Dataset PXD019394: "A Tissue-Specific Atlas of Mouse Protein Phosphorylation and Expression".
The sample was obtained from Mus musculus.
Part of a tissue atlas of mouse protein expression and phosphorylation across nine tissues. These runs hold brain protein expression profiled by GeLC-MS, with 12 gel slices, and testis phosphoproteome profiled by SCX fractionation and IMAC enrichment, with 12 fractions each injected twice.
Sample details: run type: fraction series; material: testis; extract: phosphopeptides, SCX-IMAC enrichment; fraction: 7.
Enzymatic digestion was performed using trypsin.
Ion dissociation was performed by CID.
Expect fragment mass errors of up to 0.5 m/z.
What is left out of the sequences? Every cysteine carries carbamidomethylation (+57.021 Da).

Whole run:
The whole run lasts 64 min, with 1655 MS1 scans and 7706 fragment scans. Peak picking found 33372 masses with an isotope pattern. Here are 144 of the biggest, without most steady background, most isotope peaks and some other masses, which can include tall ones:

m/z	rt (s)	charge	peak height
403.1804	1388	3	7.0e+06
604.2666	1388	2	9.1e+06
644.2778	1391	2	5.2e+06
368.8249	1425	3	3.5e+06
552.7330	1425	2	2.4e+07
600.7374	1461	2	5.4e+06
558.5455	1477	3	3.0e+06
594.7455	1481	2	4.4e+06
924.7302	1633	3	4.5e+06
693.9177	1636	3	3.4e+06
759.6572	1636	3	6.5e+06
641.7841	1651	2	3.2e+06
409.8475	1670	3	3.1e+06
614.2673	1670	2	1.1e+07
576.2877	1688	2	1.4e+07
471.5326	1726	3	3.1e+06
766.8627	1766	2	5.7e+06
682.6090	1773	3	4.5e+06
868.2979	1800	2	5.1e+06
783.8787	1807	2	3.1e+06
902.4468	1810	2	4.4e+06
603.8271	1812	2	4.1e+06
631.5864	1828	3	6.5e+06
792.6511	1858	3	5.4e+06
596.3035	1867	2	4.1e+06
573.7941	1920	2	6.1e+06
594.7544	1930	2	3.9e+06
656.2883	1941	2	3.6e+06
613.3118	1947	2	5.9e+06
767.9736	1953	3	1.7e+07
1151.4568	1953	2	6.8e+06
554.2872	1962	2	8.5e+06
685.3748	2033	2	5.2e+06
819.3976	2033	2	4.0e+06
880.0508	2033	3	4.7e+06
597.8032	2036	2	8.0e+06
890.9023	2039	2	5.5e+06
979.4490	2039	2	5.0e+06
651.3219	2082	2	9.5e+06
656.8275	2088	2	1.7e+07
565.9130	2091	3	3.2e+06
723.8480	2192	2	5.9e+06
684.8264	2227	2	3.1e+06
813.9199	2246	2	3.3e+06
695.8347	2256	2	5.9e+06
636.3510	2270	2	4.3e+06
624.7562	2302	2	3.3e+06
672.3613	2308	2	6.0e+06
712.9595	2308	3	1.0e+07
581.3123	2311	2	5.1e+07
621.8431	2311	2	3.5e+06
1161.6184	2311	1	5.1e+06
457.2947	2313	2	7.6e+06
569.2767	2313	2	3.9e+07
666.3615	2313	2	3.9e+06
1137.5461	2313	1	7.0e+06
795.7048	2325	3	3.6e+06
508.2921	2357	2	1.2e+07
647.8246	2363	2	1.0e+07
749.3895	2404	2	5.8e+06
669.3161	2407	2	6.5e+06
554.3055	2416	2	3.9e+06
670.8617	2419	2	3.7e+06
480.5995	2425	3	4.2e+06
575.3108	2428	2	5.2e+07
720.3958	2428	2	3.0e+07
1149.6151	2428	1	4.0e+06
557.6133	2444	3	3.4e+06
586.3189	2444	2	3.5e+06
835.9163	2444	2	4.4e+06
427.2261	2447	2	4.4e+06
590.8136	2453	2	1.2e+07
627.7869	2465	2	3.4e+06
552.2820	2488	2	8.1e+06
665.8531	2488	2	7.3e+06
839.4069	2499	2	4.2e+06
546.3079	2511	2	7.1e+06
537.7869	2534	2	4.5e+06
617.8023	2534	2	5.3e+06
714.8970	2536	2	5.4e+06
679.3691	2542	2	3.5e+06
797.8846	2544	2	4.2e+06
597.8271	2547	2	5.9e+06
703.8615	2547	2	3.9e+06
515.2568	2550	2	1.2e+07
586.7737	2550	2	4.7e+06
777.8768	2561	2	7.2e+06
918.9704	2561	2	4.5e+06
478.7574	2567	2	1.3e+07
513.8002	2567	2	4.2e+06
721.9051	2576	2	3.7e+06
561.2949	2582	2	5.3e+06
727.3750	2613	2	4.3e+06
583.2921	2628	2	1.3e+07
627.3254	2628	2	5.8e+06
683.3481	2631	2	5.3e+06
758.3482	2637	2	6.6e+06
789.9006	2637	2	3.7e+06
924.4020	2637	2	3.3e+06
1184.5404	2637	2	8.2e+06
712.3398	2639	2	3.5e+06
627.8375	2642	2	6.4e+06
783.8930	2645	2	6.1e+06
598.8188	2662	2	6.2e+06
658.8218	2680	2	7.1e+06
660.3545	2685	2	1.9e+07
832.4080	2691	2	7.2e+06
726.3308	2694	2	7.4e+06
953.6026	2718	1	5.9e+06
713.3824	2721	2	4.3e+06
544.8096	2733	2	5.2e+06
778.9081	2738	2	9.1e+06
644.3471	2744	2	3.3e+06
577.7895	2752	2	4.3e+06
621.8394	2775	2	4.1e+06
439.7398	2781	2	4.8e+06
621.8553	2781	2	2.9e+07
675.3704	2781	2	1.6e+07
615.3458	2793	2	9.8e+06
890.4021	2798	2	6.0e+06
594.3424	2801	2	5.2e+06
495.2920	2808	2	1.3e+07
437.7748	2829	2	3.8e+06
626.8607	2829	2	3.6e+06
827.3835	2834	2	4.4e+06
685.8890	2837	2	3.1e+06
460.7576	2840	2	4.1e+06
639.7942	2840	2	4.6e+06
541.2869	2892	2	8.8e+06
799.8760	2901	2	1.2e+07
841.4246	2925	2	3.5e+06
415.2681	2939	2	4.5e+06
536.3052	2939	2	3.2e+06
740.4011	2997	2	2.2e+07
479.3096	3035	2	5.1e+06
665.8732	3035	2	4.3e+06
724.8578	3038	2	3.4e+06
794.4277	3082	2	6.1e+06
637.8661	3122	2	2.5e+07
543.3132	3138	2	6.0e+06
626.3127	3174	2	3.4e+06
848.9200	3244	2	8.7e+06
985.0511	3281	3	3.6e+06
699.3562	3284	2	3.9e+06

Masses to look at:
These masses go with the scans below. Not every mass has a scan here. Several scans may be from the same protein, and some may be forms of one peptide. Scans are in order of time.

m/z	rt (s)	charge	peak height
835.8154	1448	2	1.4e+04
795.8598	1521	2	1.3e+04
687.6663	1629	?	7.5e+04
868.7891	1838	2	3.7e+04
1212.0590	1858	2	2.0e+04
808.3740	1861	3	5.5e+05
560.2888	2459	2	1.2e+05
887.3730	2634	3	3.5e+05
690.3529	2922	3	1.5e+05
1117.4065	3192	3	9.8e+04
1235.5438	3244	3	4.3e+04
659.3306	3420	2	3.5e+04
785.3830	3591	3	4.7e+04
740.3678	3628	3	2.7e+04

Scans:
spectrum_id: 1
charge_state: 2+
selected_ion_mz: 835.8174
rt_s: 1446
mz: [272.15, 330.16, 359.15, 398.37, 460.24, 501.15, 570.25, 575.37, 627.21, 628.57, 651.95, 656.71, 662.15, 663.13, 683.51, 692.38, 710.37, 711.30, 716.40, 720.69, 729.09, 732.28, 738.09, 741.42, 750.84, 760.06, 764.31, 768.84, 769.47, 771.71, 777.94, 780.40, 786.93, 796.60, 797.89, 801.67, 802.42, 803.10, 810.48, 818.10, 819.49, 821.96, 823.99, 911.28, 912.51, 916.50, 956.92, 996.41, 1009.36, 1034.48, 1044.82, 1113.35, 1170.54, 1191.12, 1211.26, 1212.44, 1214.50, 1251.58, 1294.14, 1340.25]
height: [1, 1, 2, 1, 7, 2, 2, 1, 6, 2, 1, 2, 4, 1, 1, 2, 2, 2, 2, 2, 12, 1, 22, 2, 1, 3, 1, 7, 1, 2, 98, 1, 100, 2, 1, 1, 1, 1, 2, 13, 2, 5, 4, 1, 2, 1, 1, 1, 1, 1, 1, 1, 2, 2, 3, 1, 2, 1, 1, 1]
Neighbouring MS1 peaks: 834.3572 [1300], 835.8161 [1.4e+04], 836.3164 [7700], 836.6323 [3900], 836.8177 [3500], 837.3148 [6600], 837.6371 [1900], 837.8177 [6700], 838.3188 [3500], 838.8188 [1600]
Fragment assignments: 460.24: y4, 662.15: y6 +SD, 1170.54: y10, 1211.26: b10, 818.10: y8-H3PO4, 570.25: b5-H3PO4, 738.09: b6-NH3, 911.28: b8-H3PO4, 1113.35: b10-H3PO4, 786.93: precursor-H3PO4(2+), 663.13: y6 M+1, 1212.44: b10 M+1
Candidate: ARLCS[+79.9663]SS[+79.9663]SSDTSPR (prob. 30%); else ARLCS[+79.9663]S[+79.9663]SSSDTSPR (prob. 20%); else ARLCS[+79.9663]SSS[+79.9663]SDTSPR (prob. 15%); else ARLCSS[+79.9663]S[+79.9663]SSDTSPR (prob. 15%)
The site of the modification is ambiguous.

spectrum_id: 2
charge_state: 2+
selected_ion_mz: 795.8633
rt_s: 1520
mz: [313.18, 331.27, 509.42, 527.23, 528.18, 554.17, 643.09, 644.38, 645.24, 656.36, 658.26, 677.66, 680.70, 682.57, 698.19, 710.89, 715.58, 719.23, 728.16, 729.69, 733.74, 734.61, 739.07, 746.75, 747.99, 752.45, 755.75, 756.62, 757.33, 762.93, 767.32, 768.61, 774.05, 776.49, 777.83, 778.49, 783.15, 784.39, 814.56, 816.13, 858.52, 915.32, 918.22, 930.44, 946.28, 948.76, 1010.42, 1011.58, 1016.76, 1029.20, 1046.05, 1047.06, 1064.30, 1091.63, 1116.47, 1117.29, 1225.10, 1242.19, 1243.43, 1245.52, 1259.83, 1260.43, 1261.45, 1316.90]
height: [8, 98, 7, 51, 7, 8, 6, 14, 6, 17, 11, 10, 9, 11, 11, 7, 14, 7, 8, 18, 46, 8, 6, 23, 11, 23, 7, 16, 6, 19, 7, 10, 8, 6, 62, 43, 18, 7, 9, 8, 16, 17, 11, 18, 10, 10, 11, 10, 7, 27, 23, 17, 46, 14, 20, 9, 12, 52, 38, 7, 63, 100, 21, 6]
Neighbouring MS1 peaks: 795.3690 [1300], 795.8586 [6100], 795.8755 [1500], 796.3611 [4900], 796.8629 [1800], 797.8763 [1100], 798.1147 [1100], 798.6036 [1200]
Fragment assignments: 331.27: y3 +PSK, 527.23: y5 +PV, 656.36: y6 +E, 757.33: y7 +T, 858.52: y8 +T, 915.32: y9 +G, 1029.20: y10 +N, 1116.47: y11 +S, 1245.52: y12 +E, 1064.30: b10, 1260.43: b12 +PV, 313.18: y3-H2O, 509.42: y5-H2O, 658.26: b6-H2O, 816.13: b8-H2O, 918.22: b9-NH3, 528.18: y5 M+1, 1117.29: y11 M+1, 1261.45: b12 M+1
Candidate: DTEESNGTTEPVPSK (prob. 99%)

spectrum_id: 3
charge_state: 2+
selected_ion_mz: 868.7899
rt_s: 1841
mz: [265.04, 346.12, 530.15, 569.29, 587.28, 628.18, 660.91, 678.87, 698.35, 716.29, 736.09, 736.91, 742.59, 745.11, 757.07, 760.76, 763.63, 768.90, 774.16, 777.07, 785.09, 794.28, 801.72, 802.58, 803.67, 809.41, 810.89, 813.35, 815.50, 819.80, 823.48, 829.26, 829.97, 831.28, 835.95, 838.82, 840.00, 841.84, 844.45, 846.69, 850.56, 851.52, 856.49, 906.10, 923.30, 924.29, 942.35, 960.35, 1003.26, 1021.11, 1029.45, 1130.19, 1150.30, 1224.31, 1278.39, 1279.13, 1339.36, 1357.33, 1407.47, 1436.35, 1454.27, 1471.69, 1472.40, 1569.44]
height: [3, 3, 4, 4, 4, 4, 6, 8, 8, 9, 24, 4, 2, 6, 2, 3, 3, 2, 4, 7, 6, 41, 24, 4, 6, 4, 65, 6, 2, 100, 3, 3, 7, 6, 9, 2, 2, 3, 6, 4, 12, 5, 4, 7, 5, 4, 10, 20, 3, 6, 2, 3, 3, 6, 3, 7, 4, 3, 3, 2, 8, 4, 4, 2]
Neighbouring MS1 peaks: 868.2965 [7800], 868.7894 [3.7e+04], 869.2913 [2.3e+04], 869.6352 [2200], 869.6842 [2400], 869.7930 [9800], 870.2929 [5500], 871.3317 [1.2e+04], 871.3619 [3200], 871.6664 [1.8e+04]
Fragment assignments: nothing assigned
Candidate: no peptide assigned

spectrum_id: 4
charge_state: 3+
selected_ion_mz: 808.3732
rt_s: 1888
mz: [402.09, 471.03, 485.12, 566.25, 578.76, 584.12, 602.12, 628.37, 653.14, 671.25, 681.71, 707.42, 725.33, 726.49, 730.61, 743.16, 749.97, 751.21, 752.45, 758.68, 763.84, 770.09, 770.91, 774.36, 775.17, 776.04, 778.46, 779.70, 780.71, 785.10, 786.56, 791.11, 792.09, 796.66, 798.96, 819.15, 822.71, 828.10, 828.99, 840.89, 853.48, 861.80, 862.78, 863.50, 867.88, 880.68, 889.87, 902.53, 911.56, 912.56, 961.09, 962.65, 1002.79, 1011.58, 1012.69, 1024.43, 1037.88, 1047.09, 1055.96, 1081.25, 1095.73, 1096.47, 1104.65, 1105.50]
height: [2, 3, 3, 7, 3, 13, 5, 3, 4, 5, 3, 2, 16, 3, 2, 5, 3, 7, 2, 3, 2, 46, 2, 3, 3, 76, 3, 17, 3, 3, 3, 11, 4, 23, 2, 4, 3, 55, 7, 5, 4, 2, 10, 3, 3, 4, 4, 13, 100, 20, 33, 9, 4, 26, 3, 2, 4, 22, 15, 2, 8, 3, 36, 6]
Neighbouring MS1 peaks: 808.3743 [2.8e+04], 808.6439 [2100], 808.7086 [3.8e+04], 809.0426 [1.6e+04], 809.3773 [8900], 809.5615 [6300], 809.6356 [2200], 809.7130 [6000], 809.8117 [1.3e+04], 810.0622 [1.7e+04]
Fragment assignments: 628.37: y6, 725.33: y7 +P, 828.10: y16(2+), 911.56: y17(2+) +S[+79.9663], 961.09: y18(2+) +V, 1011.58: y19(2+) +T, 1047.09: y20(2+) +A, 1104.65: y21(2+) +D, 402.09: b4, 862.78: y17-H3PO4(2+), 902.53: y17-H2O(2+), 962.65: y19-H3PO4(2+), 1055.96: y21-H3PO4(2+), 1095.73: y21-H2O(2+), 584.12: b6-H2O, 671.25: b7-H3PO4, 779.70: y15(2+) or y22(3+), 776.04: precursor-H3PO4(3+), 726.49: y7 M+1
Candidate: SQDATVS[+79.9663]PGSEQSEKSPGPIVSR (prob. 85%); else SQDATVSPGS[+79.9663]EQSEKSPGPIVSR (prob. 5%)
The site of the modification is ambiguous.

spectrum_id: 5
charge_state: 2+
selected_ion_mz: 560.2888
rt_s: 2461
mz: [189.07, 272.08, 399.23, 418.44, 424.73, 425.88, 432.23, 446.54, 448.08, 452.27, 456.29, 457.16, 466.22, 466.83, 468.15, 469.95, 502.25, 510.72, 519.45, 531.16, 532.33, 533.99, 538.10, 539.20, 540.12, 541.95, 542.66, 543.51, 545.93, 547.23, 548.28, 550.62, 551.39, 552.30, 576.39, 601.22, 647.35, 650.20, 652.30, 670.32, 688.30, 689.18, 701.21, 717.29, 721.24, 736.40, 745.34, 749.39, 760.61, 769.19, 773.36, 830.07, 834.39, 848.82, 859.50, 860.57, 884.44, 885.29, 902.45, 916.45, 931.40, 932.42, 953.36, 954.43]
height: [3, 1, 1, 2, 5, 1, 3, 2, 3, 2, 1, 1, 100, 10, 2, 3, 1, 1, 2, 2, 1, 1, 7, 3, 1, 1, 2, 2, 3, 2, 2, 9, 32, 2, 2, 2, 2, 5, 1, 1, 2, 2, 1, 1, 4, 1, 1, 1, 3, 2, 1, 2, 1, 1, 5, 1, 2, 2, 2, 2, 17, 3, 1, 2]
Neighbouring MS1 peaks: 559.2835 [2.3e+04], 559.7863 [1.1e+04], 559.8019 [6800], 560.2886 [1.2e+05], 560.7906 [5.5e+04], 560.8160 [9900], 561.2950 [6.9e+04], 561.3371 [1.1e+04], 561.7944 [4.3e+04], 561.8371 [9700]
Fragment assignments: 432.23: y4, 650.20: y6 +MS, 721.24: y7 +A, 931.40: y9 +PL, 466.22: y9(2+), 189.07: b2 +ST, 452.27: b5-H2O, 551.39: precursor-H2O(2+), 932.42: y9 M+1
Candidate: STPLAMSDLGK (prob. 99%)

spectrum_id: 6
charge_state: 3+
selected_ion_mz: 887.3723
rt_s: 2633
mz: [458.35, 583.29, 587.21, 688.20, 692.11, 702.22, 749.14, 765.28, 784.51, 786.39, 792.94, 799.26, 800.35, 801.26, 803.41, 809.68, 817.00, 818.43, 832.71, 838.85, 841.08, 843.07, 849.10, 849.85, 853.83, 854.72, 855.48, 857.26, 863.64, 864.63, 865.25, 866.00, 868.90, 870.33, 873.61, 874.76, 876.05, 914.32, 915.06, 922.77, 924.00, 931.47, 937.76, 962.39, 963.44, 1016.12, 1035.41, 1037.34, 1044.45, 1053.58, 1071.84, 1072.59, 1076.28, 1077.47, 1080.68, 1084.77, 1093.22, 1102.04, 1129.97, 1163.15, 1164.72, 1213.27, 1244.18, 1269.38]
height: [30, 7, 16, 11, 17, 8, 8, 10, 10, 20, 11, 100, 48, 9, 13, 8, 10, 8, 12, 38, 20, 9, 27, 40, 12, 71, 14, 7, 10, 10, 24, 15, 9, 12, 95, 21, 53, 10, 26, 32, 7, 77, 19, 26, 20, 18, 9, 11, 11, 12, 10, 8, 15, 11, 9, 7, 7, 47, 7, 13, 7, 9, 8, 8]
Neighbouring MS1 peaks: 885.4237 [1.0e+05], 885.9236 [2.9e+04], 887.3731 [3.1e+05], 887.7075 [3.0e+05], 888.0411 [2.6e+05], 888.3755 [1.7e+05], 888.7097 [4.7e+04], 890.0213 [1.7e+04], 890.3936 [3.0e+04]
Fragment assignments: 587.21: y4, 702.22: y5 +D, 799.26: y6 +P, 962.39: y7 +Y, 1076.28: y8 +N, 873.61: y14(2+), 937.76: y15(2+) +E, 1016.12: y16(2+) +R, 1080.68: y17(2+) +E, 1129.97: y18(2+) +V, 786.39: b6, 1269.38: b10, 749.14: b12(2+) +NN, 792.94: b13(2+) +S, 849.85: b14(2+) +N, 931.47: b15(2+) +Y, 1037.34: b17(2+) +PD, 1102.04: b18(2+) +E, 1164.72: y19-H3PO4(2+), 688.20: b6-H3PO4, 914.32: b8-H3PO4, 458.35: y3 or b7(2+), 854.72: precursor-H3PO4(3+), 800.35: y6 M+1, 963.44: y7 M+1, 1077.47: y8 M+1
Candidate: SFS[+79.9663]VEREPQENNSNYPDEPWR (prob. 80%); else S[+79.9663]FSVEREPQENNSNYPDEPWR (prob. 20%)
The site of the modification is ambiguous.

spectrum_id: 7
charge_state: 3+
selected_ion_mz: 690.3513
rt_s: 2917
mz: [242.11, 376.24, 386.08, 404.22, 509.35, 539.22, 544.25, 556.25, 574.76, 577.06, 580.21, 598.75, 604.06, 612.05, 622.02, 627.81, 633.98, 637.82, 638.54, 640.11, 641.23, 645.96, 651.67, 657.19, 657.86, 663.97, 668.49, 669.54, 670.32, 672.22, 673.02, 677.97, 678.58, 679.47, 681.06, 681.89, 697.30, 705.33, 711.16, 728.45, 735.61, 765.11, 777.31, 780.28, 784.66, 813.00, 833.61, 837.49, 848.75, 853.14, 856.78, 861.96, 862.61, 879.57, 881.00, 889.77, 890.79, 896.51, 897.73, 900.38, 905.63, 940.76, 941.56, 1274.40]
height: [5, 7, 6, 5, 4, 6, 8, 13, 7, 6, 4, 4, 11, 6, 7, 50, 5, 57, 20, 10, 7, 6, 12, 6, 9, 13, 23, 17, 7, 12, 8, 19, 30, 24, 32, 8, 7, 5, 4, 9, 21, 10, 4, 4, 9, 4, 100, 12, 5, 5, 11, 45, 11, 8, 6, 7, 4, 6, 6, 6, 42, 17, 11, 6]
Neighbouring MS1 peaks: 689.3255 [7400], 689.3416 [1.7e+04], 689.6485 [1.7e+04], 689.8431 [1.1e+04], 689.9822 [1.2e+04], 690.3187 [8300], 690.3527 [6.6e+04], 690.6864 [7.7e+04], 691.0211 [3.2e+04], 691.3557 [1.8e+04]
Fragment assignments: 637.82: y11(2+), 728.45: y12(2+) +T[+79.9663], 833.61: y14(2+) +PL, 556.25: y14(3+), 861.96: y15(2+) +G, 905.63: y16(2+) +S, 604.06: y16(3+), 940.76: y17(2+) +A, 627.81: y17(3+), 404.22: b5, 897.73: b17(2+), 813.00: y15-H3PO4(2+), 856.78: y16-H3PO4(2+), 242.11: b3-H2O, 386.08: b5-H2O, 697.30: b8-H3PO4, 777.31: b8-H2O, 848.75: b17-H3PO4(2+), 657.86: precursor-H3PO4(3+)
Candidate: TSASGPLT[+79.9663]PPAHLQLLETR (prob. 85%)

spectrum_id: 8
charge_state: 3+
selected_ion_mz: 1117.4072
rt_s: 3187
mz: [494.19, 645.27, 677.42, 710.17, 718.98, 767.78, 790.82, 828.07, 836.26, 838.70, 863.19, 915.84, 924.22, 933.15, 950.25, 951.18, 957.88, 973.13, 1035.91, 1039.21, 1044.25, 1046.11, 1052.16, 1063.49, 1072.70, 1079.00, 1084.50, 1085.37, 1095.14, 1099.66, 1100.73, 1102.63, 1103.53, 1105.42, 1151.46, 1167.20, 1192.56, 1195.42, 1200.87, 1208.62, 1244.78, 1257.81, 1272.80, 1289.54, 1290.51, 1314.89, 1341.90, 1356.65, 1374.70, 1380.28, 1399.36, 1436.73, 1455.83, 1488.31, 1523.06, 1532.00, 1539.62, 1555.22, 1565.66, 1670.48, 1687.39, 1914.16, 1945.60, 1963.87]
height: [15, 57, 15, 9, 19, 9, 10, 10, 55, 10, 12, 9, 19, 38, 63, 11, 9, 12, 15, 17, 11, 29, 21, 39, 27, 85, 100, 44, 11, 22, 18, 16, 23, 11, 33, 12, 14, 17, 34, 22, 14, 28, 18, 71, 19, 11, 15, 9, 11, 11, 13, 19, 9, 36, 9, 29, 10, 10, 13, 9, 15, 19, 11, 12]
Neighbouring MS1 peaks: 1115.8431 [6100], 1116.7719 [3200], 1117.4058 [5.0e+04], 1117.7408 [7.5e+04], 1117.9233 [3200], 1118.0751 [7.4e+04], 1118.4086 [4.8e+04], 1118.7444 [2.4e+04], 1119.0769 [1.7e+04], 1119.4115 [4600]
Fragment assignments: 836.26: y7, 950.25: y8 +N, 1063.49: y9 +L, 1192.56: y10 +E, 1289.54: y11 +P, 645.27: y11(2+), 1436.73: y12 +F, 718.98: y12(2+), 1565.66: y13 +E, 1244.78: y20(2+), 1532.00: y25(2+), 863.19: b7, 1555.22: b12, 1670.48: b13 +D, 957.88: b15(2+) +DE, 1200.87: b19(2+), 1257.81: b20(2+) +N, 1195.42: y20-H3PO4(2+), 1523.06: y25-H2O(2+), 1687.39: b14-H3PO4, 1539.62: b26-H3PO4(2+), 1488.31: y24(2+) or b24(2+), 1084.50: precursor-H3PO4(3+), 951.18: y8 M+1, 1290.51: y11 M+1
Candidate: WTSDEEDKS[+79.9663]S[+79.9663]DDDDEFPELNGPFCAER (prob. 65%); else WTS[+79.9663]DEEDKS[+79.9663]SDDDDEFPELNGPFCAER (prob. 15%); else WTS[+79.9663]DEEDKSS[+79.9663]DDDDEFPELNGPFCAER (prob. 10%)
The site of the modification is ambiguous.

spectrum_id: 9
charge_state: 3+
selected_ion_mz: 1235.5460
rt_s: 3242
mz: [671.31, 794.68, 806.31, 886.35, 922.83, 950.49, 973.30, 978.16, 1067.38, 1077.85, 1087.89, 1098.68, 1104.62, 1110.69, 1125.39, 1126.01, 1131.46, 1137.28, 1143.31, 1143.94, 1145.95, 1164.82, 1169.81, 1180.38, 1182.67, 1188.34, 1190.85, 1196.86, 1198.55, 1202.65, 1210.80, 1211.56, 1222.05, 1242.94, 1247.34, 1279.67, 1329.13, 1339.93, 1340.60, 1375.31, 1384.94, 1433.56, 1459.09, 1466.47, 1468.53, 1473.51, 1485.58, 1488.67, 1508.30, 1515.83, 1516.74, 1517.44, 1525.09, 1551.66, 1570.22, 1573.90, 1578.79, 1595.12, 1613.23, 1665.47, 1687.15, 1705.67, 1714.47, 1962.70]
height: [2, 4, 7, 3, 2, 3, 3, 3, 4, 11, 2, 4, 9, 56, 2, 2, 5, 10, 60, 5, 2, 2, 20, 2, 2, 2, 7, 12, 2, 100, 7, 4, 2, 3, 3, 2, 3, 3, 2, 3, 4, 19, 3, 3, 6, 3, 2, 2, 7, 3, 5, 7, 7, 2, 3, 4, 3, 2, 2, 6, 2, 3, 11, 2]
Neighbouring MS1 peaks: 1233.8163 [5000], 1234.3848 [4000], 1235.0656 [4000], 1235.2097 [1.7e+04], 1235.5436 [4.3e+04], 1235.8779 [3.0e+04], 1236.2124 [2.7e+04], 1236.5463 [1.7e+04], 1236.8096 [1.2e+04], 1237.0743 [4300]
Fragment assignments: 806.31: y8, 973.30: y9 +S[+79.9663], 1488.67: y14, 1182.67: y22(2+), 1247.34: y23(2+) +E, 1433.56: y26(2+) +PIY, 1573.90: y28(2+) +LS[+79.9663], 1714.47: y31(2+) +PLA, 1143.31: y31(3+), 671.31: b6, 1340.60: b11, 1279.67: y24-H3PO4(2+), 1137.28: y31-H2O(3+), 950.49: b9-H3PO4, 1110.69: y31-H3PO4(3+) or y30(3+), 1202.65: precursor-H3PO4(3+)
Candidate: IYPLALS[+79.9663]PIYEDDSSQEDVLSSEVS[+79.9663]PGHHGSSK picked at isotope +1 (prob. 70%); else IYPLALS[+79.9663]PIYEDDSSQEDVLSSEVSPGHHGS[+79.9663]SK picked at isotope +1 (prob. 10%); else IYPLALS[+79.9663]PIYEDDSSQEDVLSSEVSPGHHGSS[+79.9663]K picked at isotope +1 (prob. 10%)
The site of the modification is ambiguous.

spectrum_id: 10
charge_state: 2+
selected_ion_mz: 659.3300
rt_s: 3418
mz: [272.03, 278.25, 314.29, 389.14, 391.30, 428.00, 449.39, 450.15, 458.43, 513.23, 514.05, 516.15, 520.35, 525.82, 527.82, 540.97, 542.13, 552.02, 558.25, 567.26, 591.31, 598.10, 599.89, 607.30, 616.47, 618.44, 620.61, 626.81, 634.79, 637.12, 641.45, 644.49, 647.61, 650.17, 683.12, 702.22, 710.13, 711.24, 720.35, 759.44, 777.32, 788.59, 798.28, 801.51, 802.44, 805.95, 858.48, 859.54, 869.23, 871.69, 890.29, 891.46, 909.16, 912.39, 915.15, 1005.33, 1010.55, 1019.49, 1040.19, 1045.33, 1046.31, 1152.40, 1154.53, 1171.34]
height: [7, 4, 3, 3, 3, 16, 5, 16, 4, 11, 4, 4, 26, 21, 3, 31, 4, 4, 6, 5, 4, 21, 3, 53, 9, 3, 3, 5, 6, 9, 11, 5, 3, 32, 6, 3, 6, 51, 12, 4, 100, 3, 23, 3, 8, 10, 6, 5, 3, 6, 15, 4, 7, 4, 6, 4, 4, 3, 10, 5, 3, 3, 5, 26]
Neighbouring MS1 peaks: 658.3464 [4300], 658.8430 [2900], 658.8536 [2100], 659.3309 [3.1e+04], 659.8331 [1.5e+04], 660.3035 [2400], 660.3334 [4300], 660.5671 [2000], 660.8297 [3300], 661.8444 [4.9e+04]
Fragment assignments: 391.30: y3 +IMK, 520.35: y4 +E, 607.30: y5 +S, 720.35: y6 +L, 777.32: y7 +G, 389.14: y7(2+), 890.29: y8 +I, 525.82: y9(2+) +C, 428.00: b4, 540.97: b5 +I, 598.10: b6 +G, 711.24: b7 +L, 798.28: b8 +S, 1040.19: b10 +EI, 1171.34: b11 +M, 702.22: y6-H2O, 909.16: b9-H2O, 1154.53: b11-NH3, 513.23: a5, 650.17: precursor-H2O(2+), 542.13: b5 M+1, 891.46: y8 M+1
Candidate: [-17.0265]-QGVCIGLSEIMK (prob. 99%)

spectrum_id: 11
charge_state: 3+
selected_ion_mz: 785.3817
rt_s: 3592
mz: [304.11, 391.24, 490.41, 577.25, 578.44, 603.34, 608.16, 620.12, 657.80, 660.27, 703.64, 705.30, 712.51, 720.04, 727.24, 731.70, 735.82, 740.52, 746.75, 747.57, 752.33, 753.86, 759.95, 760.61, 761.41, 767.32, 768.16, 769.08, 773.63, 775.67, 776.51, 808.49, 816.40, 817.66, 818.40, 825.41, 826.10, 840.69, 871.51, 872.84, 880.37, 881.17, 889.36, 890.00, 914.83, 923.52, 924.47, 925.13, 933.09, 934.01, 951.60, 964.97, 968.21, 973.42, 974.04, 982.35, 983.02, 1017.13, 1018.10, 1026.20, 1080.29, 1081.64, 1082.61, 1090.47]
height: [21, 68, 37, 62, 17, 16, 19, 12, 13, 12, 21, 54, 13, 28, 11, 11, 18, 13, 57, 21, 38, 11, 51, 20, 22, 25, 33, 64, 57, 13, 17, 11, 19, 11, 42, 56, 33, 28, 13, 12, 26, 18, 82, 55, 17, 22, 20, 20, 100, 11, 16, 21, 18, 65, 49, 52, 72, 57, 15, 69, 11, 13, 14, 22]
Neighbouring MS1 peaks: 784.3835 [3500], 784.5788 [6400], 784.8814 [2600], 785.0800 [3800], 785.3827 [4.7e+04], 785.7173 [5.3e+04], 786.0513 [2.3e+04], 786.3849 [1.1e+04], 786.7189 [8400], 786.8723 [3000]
Fragment assignments: 304.11: y2 +ER, 391.24: y3 +S, 490.41: y4 +V, 577.25: y5 +S, 705.30: y6 +Q, 818.40: y7 +L, 712.51: b13(2+), 769.08: b14(2+) +L, 825.41: b15(2+) +L, 889.36: b16(2+) +Q, 933.09: b17(2+) +S, 982.35: b18(2+) +V, 1026.20: b19(2+) +S, 1090.47: b20(2+) +E, 603.34: b11-H2O(2+), 720.04: b14-H3PO4(2+), 776.51: b15-H3PO4(2+), 816.40: b15-H2O(2+), 840.69: b16-H3PO4(2+), 1017.13: b19-H2O(2+), 1081.64: b20-H2O(2+), 752.33: precursor-H3PO4(3+), 578.44: y5 M+1
Candidate: SRESANQPSS[+79.9663]VLSLLQSVSER (prob. 30%); else SRESANQPS[+79.9663]SVLSLLQSVSER (prob. 30%); else SRESANQPSSVLS[+79.9663]LLQSVSER (prob. 20%); else S[+79.9663]RESANQPSSVLSLLQSVSER (prob. 5%)
The site of the modification is ambiguous.

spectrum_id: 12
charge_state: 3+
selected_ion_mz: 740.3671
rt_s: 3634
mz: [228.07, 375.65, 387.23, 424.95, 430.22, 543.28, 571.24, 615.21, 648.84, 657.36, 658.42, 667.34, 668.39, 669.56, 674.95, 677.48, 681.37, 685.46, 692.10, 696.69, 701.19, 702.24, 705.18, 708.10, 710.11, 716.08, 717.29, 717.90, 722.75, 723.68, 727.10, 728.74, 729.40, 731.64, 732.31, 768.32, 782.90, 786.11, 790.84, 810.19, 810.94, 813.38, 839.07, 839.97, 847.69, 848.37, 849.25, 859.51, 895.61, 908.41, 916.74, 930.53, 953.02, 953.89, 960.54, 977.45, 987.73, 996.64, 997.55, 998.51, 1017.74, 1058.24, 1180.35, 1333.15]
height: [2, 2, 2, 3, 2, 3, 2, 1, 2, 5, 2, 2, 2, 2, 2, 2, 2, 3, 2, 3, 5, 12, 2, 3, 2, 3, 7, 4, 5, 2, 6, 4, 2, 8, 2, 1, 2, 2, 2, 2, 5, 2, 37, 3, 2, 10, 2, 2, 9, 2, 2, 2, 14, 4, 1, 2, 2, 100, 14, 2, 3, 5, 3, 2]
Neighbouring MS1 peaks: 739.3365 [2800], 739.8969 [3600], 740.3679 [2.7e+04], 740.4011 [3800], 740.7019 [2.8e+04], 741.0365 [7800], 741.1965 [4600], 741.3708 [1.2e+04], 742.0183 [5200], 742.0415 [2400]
Fragment assignments: 848.37: y7, 424.95: y7(2+), 717.29: y12(2+), 839.07: y14(2+) +GW, 895.61: y15(2+) +I, 953.02: y16(2+) +D, 996.64: y17(2+) +S, 702.24: y18(3+) +L, 430.22: b4, 543.28: b5 +I, 668.39: y12-H3PO4(2+), 677.48: b12-H2O(2+), 849.25: y7 M+1
Candidate: NLSDIGWPVFEIPS[+79.9663]PRPSK (prob. 75%); else NLSDIGWPVFEIPSPRPS[+79.9663]K (prob. 25%)
The site of the modification is ambiguous.

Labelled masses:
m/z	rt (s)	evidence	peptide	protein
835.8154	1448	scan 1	ARLCS[+79.9663]SS[+79.9663]SSDTSPR (only a guess)	Zc3hc1, if the peptide is right
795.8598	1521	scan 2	DTEESNGTTEPVPSK	Crybg3
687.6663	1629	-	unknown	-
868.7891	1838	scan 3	unknown	-
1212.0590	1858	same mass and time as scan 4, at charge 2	SQDATVS[+79.9663]PGSEQSEKSPGPIVSR (site uncertain)	Zc3hc1
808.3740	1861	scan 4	SQDATVS[+79.9663]PGSEQSEKSPGPIVSR (site uncertain)	Zc3hc1
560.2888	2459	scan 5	STPLAMSDLGK	Crybg3
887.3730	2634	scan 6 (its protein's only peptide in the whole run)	SFS[+79.9663]VEREPQENNSNYPDEPWR (site uncertain)	Reps2 (rests on one peptide)
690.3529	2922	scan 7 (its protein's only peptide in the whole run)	TSASGPLT[+79.9663]PPAHLQLLETR	Wdr62 (rests on one peptide)
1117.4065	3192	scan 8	WTSDEEDKS[+79.9663]S[+79.9663]DDDDEFPELNGPFCAER (site uncertain)	Lrrc46
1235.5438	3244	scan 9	IYPLALS[+79.9663]PIYEDDSSQEDVLSSEVS[+79.9663]PGHHGSSK picked at isotope +1 (site uncertain)	Crybg3
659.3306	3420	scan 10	[-17.0265]-QGVCIGLSEIMK	Gcn1
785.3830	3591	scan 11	SRESANQPSS[+79.9663]VLSLLQSVSER (site uncertain)	Crybg3
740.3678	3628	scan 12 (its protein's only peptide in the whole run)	NLSDIGWPVFEIPS[+79.9663]PRPSK (site uncertain)	Map3k4 (rests on one peptide)

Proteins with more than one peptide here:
- Scans 2, 5, 9 and 11: 4 peptides of Beta-gamma crystallin domain containing 3 (Crybg3, A0A338P6N4). These scans cover residues 1495-1505, 1810-1824 and 2063-2116 of its 2952 residues.